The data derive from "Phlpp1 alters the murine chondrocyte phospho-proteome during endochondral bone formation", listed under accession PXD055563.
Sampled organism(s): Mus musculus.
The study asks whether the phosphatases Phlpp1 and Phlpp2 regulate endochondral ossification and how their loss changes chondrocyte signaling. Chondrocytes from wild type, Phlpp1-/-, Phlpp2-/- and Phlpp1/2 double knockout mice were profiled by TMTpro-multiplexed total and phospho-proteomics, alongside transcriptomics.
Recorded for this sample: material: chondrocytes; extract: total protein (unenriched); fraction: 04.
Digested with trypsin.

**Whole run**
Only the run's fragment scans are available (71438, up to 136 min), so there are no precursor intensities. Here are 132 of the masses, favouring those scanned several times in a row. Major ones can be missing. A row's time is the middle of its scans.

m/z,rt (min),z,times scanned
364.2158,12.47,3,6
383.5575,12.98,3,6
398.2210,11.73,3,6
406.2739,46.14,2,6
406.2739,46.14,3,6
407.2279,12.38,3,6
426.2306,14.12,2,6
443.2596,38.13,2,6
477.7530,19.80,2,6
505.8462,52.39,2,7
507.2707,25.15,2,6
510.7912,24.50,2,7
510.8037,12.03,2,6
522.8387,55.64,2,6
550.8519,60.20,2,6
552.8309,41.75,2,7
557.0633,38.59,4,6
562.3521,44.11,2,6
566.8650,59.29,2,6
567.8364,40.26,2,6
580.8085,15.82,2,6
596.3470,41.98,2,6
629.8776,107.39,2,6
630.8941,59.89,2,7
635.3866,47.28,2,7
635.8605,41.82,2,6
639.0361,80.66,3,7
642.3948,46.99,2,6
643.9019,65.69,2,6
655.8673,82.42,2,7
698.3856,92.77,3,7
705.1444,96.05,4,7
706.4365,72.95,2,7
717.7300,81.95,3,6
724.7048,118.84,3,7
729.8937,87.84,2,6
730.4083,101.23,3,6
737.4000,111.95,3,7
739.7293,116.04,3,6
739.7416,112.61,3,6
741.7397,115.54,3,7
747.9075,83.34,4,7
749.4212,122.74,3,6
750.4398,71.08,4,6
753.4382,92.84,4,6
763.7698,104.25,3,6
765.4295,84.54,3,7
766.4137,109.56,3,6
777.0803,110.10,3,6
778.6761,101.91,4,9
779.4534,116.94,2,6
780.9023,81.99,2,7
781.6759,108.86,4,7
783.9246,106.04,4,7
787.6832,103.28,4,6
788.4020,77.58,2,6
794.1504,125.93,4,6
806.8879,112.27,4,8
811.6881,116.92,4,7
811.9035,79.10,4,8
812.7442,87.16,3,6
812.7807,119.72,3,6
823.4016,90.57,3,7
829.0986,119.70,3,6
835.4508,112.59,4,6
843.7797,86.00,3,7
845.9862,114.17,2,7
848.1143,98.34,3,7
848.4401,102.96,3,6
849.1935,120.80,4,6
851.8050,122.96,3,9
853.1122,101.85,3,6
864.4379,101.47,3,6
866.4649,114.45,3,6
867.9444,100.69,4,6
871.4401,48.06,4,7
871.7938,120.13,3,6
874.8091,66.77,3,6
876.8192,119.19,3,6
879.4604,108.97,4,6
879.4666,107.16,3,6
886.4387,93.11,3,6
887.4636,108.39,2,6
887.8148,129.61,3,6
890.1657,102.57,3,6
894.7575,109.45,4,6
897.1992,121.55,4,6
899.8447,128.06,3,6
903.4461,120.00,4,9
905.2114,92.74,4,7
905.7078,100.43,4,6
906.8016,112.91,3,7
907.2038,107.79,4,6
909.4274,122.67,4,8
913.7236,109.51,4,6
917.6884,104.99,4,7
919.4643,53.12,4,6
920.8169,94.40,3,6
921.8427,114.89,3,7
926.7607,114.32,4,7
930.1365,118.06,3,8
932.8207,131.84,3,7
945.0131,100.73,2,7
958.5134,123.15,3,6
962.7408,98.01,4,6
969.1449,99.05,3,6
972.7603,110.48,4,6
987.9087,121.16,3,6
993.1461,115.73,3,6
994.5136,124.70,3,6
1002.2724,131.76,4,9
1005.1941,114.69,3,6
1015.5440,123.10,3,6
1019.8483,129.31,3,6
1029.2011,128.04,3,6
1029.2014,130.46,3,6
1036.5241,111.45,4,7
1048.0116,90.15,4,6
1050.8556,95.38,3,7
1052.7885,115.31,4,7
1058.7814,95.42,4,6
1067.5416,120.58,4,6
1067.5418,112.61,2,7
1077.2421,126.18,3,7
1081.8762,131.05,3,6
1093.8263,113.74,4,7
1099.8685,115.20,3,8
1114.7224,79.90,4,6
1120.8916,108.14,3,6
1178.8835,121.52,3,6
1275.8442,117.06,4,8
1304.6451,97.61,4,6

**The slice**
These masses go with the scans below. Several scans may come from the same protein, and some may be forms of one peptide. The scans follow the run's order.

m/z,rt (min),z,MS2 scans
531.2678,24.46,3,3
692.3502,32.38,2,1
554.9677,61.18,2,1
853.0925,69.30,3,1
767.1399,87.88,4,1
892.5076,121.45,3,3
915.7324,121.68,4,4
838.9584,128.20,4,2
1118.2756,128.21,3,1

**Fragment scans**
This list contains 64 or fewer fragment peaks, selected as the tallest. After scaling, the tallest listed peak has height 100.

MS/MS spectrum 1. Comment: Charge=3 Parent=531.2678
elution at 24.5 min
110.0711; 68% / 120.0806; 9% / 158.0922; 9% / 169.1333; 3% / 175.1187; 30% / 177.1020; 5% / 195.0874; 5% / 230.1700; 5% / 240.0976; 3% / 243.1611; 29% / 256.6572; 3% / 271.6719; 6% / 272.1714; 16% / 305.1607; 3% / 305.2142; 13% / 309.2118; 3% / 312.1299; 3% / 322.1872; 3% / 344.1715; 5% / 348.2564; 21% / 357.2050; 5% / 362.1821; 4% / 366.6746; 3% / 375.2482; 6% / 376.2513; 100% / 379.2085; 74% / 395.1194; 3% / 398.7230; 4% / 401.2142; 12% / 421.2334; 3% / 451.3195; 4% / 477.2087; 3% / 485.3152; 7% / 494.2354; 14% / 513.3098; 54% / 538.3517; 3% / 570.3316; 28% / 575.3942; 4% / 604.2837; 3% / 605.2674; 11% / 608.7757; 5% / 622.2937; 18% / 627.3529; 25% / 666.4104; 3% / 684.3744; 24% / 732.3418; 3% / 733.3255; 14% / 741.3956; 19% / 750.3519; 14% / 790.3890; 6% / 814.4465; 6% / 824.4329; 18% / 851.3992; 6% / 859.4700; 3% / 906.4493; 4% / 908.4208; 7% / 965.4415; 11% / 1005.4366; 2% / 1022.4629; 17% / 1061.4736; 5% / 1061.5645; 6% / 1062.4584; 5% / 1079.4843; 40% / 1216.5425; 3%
Labelled peaks:
- 175.1187: y1 +R
- 322.1872: y2 +F
- 379.2085: y3 +G
- 494.2354: y4 +D
- 622.2937: y5 +Q
- 750.3519: y6 +Q
- 851.3992: y7 +T
- 908.4208: y8 +G
- 965.4415: y9 +G
- 1022.4629: y10 +G
- 1079.4843: y11 +G
- 1216.5425: y12 +H
- 608.7757: y12^2
- 376.2513: b1 +(+304.21)-A
- 513.3098: b2 +H
- 570.3316: b3 +G
- 627.3529: b4 +G
- 684.3744: b5 +G
- 741.3956: b6 +G
- 158.0922: y1-17
- 305.1607: y2-17
- 362.1821: y3-17
- 477.2087: y4-17
- 604.2837: y5-18
- 605.2674: y5-17
- 732.3418: y6-18
- 733.3255: y6-17
- 366.6746: y6-18^2
- 1005.4366: y10-17
- 1061.4736: y11-18
- 1062.4584: y11-17
- 824.4329: b7-18
- 348.2564: a1
- 485.3152: a2
- 195.0874: int(HG)
- 110.0711: Imm-H
- 120.0806: Imm-F
- 305.2142: whole tag
ID: (+304.21)-AHGGGGTQQDGFR [confident]

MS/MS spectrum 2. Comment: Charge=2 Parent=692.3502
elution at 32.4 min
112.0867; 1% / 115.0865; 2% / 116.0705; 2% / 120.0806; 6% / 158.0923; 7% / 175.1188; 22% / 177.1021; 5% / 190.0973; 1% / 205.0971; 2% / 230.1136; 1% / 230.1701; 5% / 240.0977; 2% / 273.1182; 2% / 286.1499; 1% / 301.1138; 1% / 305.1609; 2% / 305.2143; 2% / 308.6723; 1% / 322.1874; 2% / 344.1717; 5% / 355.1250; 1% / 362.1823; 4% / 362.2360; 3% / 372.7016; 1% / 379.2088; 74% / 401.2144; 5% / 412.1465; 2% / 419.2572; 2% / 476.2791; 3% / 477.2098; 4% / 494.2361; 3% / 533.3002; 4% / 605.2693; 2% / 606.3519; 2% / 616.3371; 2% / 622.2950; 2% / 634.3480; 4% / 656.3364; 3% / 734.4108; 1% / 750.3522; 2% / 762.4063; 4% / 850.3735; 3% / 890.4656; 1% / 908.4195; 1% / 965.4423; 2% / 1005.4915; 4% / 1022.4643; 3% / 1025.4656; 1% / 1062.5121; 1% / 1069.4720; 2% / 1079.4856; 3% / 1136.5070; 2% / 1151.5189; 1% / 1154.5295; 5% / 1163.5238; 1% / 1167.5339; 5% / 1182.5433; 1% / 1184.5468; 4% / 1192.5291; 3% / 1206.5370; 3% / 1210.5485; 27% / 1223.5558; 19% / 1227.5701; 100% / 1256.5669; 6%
Against scan 1, this peptide measures about 208.10 Da lighter. Shared peaks include scan 1's y2, y3, y4, y5, y6, y8, y9 and y10. Shifted by that mass: that scan's b3 to 362.2360 (b1 here), b4 to 419.2572 (b2 here), b5 to 476.2791 (b3 here), b6 to 533.3002 (b4 here).
Labelled peaks:
- 175.1188: y1 +R
- 322.1874: y2 +F
- 379.2088: y3 +G
- 494.2361: y4 +D
- 622.2950: y5 +Q
- 750.3522: y6 +Q
- 908.4195: y8 +GT
- 965.4423: y9 +G
- 1022.4643: y10 +G
- 362.2360: b1 +(+304.21)-G
- 419.2572: b2 +G
- 476.2791: b3 +G
- 533.3002: b4 +G
- 634.3480: b5 +T
- 762.4063: b6 +Q
- 890.4656: b7 +Q
- 1005.4915: b8 +D
- 1062.5121: b9 +G
- 158.0923: y1-17
- 305.1609: y2-17
- 362.1823: y3-17
- 477.2098: y4-17
- 605.2693: y5-17
- 616.3371: b5-18
- 606.3519: a5
- 734.4108: a6
- 177.1021: int(GF-28)
- 205.0971: int(GF)
- 230.1136: int(TQ)
- 273.1182: int(GGGT)
- 301.1138: int(QDG)
- 112.0867: Imm-R-17
- 120.0806: Imm-F
- 305.2143: whole tag
ID: (+304.21)-GGGGTQQDGFR [confident]

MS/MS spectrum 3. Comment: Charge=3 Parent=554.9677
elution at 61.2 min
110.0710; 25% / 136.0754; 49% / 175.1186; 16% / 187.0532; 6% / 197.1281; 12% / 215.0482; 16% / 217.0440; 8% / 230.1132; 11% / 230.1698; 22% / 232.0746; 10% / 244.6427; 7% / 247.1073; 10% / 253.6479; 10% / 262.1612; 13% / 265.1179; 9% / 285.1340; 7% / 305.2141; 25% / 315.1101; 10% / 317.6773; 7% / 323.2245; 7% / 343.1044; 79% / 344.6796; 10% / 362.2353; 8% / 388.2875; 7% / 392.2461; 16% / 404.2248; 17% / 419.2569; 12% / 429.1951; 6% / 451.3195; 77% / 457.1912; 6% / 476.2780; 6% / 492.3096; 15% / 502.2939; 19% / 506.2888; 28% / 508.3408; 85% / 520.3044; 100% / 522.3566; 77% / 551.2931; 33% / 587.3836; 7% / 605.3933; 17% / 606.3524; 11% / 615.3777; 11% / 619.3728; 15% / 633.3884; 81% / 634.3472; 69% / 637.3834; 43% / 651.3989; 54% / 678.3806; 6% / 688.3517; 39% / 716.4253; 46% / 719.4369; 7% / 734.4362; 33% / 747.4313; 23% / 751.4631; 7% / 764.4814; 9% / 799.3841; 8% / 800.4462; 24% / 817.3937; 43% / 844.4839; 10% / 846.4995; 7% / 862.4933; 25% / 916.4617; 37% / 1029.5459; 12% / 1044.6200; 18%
Labelled peaks:
- 175.1186: y1 +R
- 404.2248: y3 +TQ
- 551.2931: y4 +F
- 688.3517: y5 +H
- 344.6796: y5^2
- 817.3937: y6 +E
- 916.4617: y7 +V
- 1029.5459: y8 +L
- 392.2461: b1 +(+304.21)-S
- 506.2888: b2 +N
- 634.3472: b3 +Q
- 747.4313: b4 +L
- 846.4995: b5 +V
- 799.3841: y6-18
- 606.3524: a3
- 719.4369: a4
- 110.0710: Imm-H
- 305.2141: whole tag
ID: (+304.21)-SNQLVEHFTQR [confident]

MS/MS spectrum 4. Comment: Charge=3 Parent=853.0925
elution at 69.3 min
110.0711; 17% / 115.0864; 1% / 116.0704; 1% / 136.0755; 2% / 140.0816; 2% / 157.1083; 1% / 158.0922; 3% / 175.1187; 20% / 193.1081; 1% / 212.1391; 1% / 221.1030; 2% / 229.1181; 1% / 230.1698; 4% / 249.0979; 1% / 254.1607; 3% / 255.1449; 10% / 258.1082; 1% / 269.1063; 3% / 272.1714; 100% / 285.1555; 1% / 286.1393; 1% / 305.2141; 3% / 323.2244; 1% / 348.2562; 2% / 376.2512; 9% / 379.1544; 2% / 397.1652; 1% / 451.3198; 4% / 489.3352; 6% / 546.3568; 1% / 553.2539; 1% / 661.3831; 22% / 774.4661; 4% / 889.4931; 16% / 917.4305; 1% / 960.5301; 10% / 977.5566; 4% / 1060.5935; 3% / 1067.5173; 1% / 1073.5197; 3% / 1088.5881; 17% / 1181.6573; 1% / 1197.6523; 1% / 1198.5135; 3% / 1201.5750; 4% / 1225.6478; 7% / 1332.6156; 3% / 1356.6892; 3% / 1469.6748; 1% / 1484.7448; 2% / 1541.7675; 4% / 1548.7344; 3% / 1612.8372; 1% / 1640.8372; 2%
Labelled peaks:
- 175.1187: y1 +R
- 272.1714: y2 +P
- 917.4305: y8
- 1073.5197: y10 +GV
- 1201.5750: y11 +Q
- 1332.6156: y12 +M
- 1469.6748: y13 +H
- 376.2512: b1 +(+304.21)-A
- 489.3352: b2 +L
- 546.3568: b3 +G
- 661.3831: b4 +D
- 774.4661: b5 +I
- 889.4931: b6 +D
- 960.5301: b7 +A
- 1088.5881: b8 +Q
- 1225.6478: b9 +H
- 1356.6892: b10 +M
- 1484.7448: b11 +Q
- 1541.7675: b12 +G
- 1640.8372: b13 +V
- 157.1083: y1-18
- 158.0922: y1-17
- 254.1607: y2-18
- 255.1449: y2-17
- 348.2562: a1
- 1060.5935: a8
- 1197.6523: a9
- 1612.8372: a13
- 229.1181: int(DI)
- 258.1082: int(QE)
- 269.1063: int(HM)
- 285.1555: int(QGV)
- 286.1393: int(LGD)
- 397.1652: int(QHM)
- 110.0711: Imm-H
- 305.2141: whole tag
ID: (+304.21)-ALGDIDAQHMQGVQETATDPR [confident]

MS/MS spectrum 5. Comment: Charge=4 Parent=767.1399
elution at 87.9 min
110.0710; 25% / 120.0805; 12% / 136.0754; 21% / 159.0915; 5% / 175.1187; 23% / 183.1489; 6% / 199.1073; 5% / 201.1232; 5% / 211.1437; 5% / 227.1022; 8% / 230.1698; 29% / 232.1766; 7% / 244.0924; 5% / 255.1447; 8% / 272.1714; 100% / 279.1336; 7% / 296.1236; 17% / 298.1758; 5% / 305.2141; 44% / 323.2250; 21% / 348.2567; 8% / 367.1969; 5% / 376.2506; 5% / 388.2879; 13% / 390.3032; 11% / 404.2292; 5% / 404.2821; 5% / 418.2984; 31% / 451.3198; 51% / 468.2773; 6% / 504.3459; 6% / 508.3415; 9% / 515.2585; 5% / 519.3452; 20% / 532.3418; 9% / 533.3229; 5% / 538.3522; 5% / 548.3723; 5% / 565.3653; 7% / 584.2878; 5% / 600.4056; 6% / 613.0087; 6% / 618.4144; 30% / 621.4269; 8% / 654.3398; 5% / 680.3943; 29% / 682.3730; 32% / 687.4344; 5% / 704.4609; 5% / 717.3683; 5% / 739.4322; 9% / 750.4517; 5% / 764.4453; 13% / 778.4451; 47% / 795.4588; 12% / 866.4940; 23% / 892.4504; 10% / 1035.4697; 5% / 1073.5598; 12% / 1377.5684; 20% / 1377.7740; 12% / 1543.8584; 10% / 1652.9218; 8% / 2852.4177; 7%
Labelled peaks:
- 175.1187: y1 +R
- 272.1714: y2 +P
- 515.2585: y5 +GAD
- 1035.4697: y11
- 418.2984: b1 +(+304.21)-L
- 519.3452: b2 +T
- 618.4144: b3 +V
- 778.4451: b4 +C(+57.02)
- 255.1447: y2-17
- 600.4056: b3-18
- 1073.5598: b7-18
- 390.3032: a1
- 750.4517: a4
- 244.0924: int(GAD)
- 298.1758: int(PLS)
- 305.2141: whole tag
ID: (+304.21)-LTVC(+57.02)PESVQPLSSQSLSASSSTGADPR [probable]

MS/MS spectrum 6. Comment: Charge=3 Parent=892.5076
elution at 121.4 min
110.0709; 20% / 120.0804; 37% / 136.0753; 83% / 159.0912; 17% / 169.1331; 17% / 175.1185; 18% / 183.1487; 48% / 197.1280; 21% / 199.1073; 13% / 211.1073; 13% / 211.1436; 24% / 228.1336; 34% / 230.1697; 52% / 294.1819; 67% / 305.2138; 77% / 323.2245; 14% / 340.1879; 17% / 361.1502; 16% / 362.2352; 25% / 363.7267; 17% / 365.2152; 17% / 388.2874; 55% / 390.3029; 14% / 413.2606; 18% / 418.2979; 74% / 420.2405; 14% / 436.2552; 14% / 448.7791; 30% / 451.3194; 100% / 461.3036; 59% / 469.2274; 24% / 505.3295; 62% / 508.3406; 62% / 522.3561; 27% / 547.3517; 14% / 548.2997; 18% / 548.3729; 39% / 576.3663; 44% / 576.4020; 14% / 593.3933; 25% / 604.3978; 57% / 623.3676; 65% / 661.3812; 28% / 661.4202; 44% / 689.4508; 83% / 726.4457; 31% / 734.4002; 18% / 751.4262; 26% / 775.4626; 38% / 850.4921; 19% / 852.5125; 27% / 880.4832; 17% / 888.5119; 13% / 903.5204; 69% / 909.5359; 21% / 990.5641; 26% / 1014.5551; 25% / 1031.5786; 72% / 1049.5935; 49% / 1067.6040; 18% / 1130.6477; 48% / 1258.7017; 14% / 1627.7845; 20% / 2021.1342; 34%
Labelled peaks:
- 451.3194: y1 +K(+304.21)
- 522.3561: y2 +A
- 593.3933: y3 +A
- 990.5641: y6 +PYH
- 362.2352: b1 +(+304.21)-G
- 461.3036: b2 +V
- 726.4457: b5 +PPA
- 505.3295: y2-17
- 576.3663: y3-17
- 294.1819: int(VPP)
- 365.2152: int(VPPA)
- 436.2552: int(PPAVA)
- 110.0709: Imm-H
- 120.0804: Imm-F
- 136.0753: Imm-Y
- 305.2138: whole tag
ID: (+304.21)-GVPPAVALLDFATEPYHAAK(+304.21) [probable]

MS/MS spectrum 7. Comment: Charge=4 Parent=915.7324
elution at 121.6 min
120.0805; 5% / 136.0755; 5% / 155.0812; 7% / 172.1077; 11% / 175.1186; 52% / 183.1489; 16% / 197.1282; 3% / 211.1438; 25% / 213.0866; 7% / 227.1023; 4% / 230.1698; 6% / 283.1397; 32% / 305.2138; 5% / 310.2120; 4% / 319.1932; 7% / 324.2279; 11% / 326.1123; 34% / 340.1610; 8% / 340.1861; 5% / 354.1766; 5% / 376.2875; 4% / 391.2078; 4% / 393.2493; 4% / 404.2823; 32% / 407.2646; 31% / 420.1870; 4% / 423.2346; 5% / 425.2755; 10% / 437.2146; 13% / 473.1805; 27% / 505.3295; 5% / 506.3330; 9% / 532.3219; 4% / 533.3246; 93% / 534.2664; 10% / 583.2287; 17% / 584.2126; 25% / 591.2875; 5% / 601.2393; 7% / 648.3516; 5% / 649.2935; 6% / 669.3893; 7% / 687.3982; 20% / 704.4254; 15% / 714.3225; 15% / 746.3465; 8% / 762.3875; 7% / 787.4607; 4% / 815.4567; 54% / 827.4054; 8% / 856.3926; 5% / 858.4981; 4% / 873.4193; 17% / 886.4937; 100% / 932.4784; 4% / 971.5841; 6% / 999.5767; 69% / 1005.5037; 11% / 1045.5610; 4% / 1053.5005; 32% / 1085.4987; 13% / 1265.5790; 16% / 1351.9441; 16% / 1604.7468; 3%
Labelled peaks:
- 175.1186: y1 +R
- 326.1123: y2 +C(+47.98)
- 473.1805: y3 +F
- 601.2393: y4 +Q
- 714.3225: y5 +L
- 827.4054: y6 +L
- 1053.5005: y8 +PE
- 1265.5790: y10 +PD
- 1604.7468: y14
- 404.2823: b1 +(+304.21)-V
- 533.3246: b2 +E
- 687.3982: b4 +PG
- 815.4567: b5 +Q
- 886.4937: b6 +A
- 999.5767: b7 +I
- 583.2287: y4-18
- 584.2126: y4-17
- 669.3893: b4-18
- 376.2875: a1
- 505.3295: a2
- 787.4607: a5
- 858.4981: a6
- 971.5841: a7
- 155.0812: int(PG)
- 183.1489: int(IP-28)
- 197.1282: int(VP)
- 211.1438: int(IP)
- 213.0866: int(PD)
- 227.1023: int(EP)
- 283.1397: int(PGQ)
- 324.2279: int(IPL)
- 340.1610: int(PGQG)
- 340.1861: int(PEL)
- 354.1766: int(PGQA)
- 425.2755: int(PLIT)
- 437.2146: int(PGQGP)
- 534.2664: int(PGQGPP)
- 120.0805: Imm-F
- 305.2138: whole tag
ID: (+304.21)-VEPGQAIPLITVPGQGPPPGGQPDPELLQFC(+47.98)R [possible]

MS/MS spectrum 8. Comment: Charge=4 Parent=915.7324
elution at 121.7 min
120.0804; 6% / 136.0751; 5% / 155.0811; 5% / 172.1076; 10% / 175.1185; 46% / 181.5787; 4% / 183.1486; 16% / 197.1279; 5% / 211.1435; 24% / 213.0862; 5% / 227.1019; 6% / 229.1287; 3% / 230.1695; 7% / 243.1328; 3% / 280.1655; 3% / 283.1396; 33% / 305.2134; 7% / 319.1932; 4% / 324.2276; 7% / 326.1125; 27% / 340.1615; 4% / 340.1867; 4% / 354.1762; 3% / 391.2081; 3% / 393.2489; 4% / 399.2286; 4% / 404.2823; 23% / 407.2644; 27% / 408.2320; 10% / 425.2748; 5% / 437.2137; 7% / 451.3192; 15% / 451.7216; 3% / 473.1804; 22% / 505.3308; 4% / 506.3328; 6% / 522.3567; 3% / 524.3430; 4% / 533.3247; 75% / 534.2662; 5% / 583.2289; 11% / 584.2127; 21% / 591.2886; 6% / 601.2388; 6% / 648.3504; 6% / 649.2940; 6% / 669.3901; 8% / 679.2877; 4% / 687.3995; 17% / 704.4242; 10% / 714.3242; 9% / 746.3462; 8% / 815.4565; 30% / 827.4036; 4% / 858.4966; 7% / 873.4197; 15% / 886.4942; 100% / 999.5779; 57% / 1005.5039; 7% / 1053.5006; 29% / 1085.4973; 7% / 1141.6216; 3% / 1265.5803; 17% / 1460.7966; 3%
Labelled peaks:
- 175.1185: y1 +R
- 326.1125: y2 +C(+47.98)
- 473.1804: y3 +F
- 601.2388: y4 +Q
- 714.3242: y5 +L
- 827.4036: y6 +L
- 1053.5006: y8 +PE
- 1265.5803: y10 +PD
- 404.2823: b1 +(+304.21)-V
- 533.3247: b2 +E
- 687.3995: b4 +PG
- 815.4565: b5 +Q
- 886.4942: b6 +A
- 999.5779: b7 +I
- 583.2289: y4-18
- 584.2127: y4-17
- 669.3901: b4-18
- 505.3308: a2
- 858.4966: a6
- 155.0811: int(PG)
- 183.1486: int(IP-28)
- 197.1279: int(VP)
- 211.1435: int(IP)
- 213.0862: int(PD)
- 227.1019: int(EP)
- 243.1328: int(EL)
- 283.1396: int(PGQ)
- 324.2276: int(IPL)
- 340.1615: int(PGQG)
- 340.1867: int(PEL)
- 354.1762: int(PGQA)
- 425.2748: int(PLIT)
- 437.2137: int(PGQGP)
- 524.3430: int(PLITV)
- 534.2662: int(PGQGPP)
- 120.0804: Imm-F
- 305.2134: whole tag
ID: (+304.21)-VEPGQAIPLITVPGQGPPPGGQPDPELLQFC(+47.98)R [possible]

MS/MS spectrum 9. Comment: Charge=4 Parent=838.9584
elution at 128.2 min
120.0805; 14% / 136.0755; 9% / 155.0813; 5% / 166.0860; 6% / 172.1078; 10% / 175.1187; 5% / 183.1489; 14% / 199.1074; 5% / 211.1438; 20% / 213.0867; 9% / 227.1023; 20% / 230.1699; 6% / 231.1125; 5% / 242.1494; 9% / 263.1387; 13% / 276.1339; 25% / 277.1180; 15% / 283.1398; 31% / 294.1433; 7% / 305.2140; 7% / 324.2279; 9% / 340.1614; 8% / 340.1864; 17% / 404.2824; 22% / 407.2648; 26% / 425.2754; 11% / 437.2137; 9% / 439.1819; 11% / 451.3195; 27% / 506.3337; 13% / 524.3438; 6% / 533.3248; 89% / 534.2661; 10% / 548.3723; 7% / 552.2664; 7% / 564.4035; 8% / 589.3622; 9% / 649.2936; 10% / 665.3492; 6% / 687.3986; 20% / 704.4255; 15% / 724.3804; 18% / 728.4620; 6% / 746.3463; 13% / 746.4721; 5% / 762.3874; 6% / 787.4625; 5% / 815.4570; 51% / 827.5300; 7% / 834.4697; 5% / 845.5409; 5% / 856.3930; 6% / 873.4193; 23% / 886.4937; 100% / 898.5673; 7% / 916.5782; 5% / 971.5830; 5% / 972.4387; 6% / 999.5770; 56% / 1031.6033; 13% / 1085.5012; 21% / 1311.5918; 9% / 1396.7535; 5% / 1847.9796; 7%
Labelled peaks:
- 166.0860: y1 +F
- 294.1433: y2 +Q
- 404.2824: b1 +(+304.21)-V
- 533.3248: b2 +E
- 687.3986: b4 +PG
- 815.4570: b5 +Q
- 886.4937: b6 +A
- 999.5770: b7 +I
- 276.1339: y2-18
- 277.1180: y2-17
- 787.4625: a5
- 971.5830: a7
- 155.0813: int(PG)
- 183.1489: int(IP-28)
- 199.1074: int(EP-28)
- 211.1438: int(IP)
- 213.0867: int(PD)
- 227.1023: int(EP)
- 242.1494: int(LQ)
- 283.1398: int(PGQ)
- 324.2279: int(IPL)
- 340.1614: int(PGQG)
- 340.1864: int(PEL)
- 425.2754: int(PLIT)
- 437.2137: int(PGQGP)
- 439.1819: int(PDPE)
- 524.3438: int(PLITV)
- 534.2661: int(PGQGPP)
- 552.2664: int(PDPEL)
- 665.3492: int(PDPELL)
- 120.0805: Imm-F
- 305.2140: whole tag
ID: (+304.21)-VEPGQAIPLITVPGQGPPPGGQPDPELLQF [probable]

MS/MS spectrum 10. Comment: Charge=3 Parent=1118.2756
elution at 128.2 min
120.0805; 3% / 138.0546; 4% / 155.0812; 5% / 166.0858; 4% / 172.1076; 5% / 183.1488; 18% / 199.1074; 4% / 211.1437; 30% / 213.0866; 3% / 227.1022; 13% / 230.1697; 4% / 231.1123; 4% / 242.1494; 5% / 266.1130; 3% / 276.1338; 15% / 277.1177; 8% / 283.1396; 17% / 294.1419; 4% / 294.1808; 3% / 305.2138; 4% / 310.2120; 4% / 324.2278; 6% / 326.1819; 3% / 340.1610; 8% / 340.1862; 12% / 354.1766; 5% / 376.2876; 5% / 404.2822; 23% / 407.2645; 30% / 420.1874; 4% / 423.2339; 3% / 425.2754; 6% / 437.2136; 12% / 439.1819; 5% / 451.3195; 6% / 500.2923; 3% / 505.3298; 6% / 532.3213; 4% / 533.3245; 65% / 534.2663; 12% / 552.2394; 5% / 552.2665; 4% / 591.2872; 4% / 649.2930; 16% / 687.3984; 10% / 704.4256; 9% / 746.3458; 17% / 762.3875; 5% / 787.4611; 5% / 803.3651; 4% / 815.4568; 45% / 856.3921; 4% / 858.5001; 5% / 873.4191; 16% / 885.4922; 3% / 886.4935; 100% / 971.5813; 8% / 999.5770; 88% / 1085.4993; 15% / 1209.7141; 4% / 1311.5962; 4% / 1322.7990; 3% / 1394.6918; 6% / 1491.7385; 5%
The same neutral mass as scan 9, at another charge and at about the same time. Recurring here: scan 9's b1, b2, b4, b5, b6, b7, y1 and y2.
Labelled peaks:
- 166.0858: y1 +F
- 294.1419: y2 +Q
- 1394.6918: y13
- 1491.7385: y14 +P
- 404.2822: b1 +(+304.21)-V
- 533.3245: b2 +E
- 687.3984: b4 +PG
- 815.4568: b5 +Q
- 886.4935: b6 +A
- 999.5770: b7 +I
- 1209.7141: b9 +PL
- 1322.7990: b10 +I
- 276.1338: y2-18
- 277.1177: y2-17
- 376.2876: a1
- 505.3298: a2
- 787.4611: a5
- 858.5001: a6
- 971.5813: a7
- 155.0812: int(PG)
- 183.1488: int(IP-28)
- 199.1074: int(EP-28)
- 211.1437: int(IP)
- 213.0866: int(PD)
- 227.1022: int(EP)
- 242.1494: int(LQ)
- 283.1396: int(PGQ)
- 324.2278: int(IPL)
- 340.1610: int(PGQG)
- 340.1862: int(PEL)
- 354.1766: int(PGQA)
- 425.2754: int(PLIT)
- 437.2136: int(PGQGP)
- 439.1819: int(PDPE)
- 534.2663: int(PGQGPP)
- 552.2394: int(PGGQPD)
- 552.2665: int(PDPEL)
- 120.0805: Imm-F
- 305.2138: whole tag
ID: (+304.21)-VEPGQAIPLITVPGQGPPPGGQPDPELLQF [probable]

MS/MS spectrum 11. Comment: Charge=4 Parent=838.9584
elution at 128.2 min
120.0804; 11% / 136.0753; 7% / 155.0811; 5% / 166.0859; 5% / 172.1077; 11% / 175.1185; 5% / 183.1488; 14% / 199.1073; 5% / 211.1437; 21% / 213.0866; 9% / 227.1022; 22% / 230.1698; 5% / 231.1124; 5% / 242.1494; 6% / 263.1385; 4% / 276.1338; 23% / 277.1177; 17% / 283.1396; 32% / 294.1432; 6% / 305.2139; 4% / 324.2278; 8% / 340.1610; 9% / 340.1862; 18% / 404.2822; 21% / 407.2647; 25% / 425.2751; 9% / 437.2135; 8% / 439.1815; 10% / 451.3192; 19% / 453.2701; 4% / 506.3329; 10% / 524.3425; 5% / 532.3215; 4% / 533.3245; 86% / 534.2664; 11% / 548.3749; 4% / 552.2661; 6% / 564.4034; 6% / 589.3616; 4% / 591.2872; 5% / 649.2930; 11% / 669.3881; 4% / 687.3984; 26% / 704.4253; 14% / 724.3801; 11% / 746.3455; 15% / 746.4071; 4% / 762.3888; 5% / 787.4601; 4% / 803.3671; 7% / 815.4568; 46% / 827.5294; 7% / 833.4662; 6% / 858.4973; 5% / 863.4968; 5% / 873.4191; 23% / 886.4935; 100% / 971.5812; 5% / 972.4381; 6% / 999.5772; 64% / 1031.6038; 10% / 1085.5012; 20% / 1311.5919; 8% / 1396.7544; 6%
Same precursor as scan 9 and at about the same time. Shared peaks include scan 9's b1, b2, b4, b5, b6, b7, y1 and y2.
Labelled peaks:
- 166.0859: y1 +F
- 294.1432: y2 +Q
- 746.4071: y6
- 404.2822: b1 +(+304.21)-V
- 533.3245: b2 +E
- 687.3984: b4 +PG
- 815.4568: b5 +Q
- 886.4935: b6 +A
- 999.5772: b7 +I
- 276.1338: y2-18
- 277.1177: y2-17
- 669.3881: b4-18
- 787.4601: a5
- 858.4973: a6
- 971.5812: a7
- 155.0811: int(PG)
- 183.1488: int(IP-28)
- 199.1073: int(EP-28)
- 211.1437: int(IP)
- 213.0866: int(PD)
- 227.1022: int(EP)
- 242.1494: int(LQ)
- 283.1396: int(PGQ)
- 324.2278: int(IPL)
- 340.1610: int(PGQG)
- 340.1862: int(PEL)
- 425.2751: int(PLIT)
- 437.2135: int(PGQGP)
- 439.1815: int(PDPE)
- 453.2701: int(PELL)
- 524.3425: int(PLITV)
- 534.2664: int(PGQGPP)
- 552.2661: int(PDPEL)
- 120.0804: Imm-F
- 305.2139: whole tag
ID: (+304.21)-VEPGQAIPLITVPGQGPPPGGQPDPELLQF [probable]

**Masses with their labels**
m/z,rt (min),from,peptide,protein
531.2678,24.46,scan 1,(+304.21)-AHGGGGTQQDGFR,Cspg4
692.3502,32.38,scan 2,(+304.21)-GGGGTQQDGFR,Cspg4
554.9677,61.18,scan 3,(+304.21)-SNQLVEHFTQR,Cspg4
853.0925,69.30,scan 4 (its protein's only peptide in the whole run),(+304.21)-ALGDIDAQHMQGVQETATDPR,Hycc1 (or a close relative) (rests on one peptide)
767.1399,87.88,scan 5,(+304.21)-LTVC(+57.02)PESVQPLSSQSLSASSSTGADPR,Cspg4
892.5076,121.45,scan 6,(+304.21)-GVPPAVALLDFATEPYHAAK(+304.21),Cspg4
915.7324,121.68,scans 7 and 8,(+304.21)-VEPGQAIPLITVPGQGPPPGGQPDPELLQFC(+47.98)R (only a guess),"Cspg4, if the peptide is right"
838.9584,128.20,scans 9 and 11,(+304.21)-VEPGQAIPLITVPGQGPPPGGQPDPELLQF,Cspg4
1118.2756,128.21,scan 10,(+304.21)-VEPGQAIPLITVPGQGPPPGGQPDPELLQF,Cspg4

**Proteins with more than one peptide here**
- Scans 1, 2, 3, 5, 6, 9, 10 and 11: 6 peptides of Chondroitin sulfate proteoglycan 4 (Cspg4, Q8VHY0). These scans cover residues 1595-1621, 1792-1804, 2111-2121, 2155-2174 and 2283-2312 of its 2327 residues. Scans 7 and 8 may belong here too.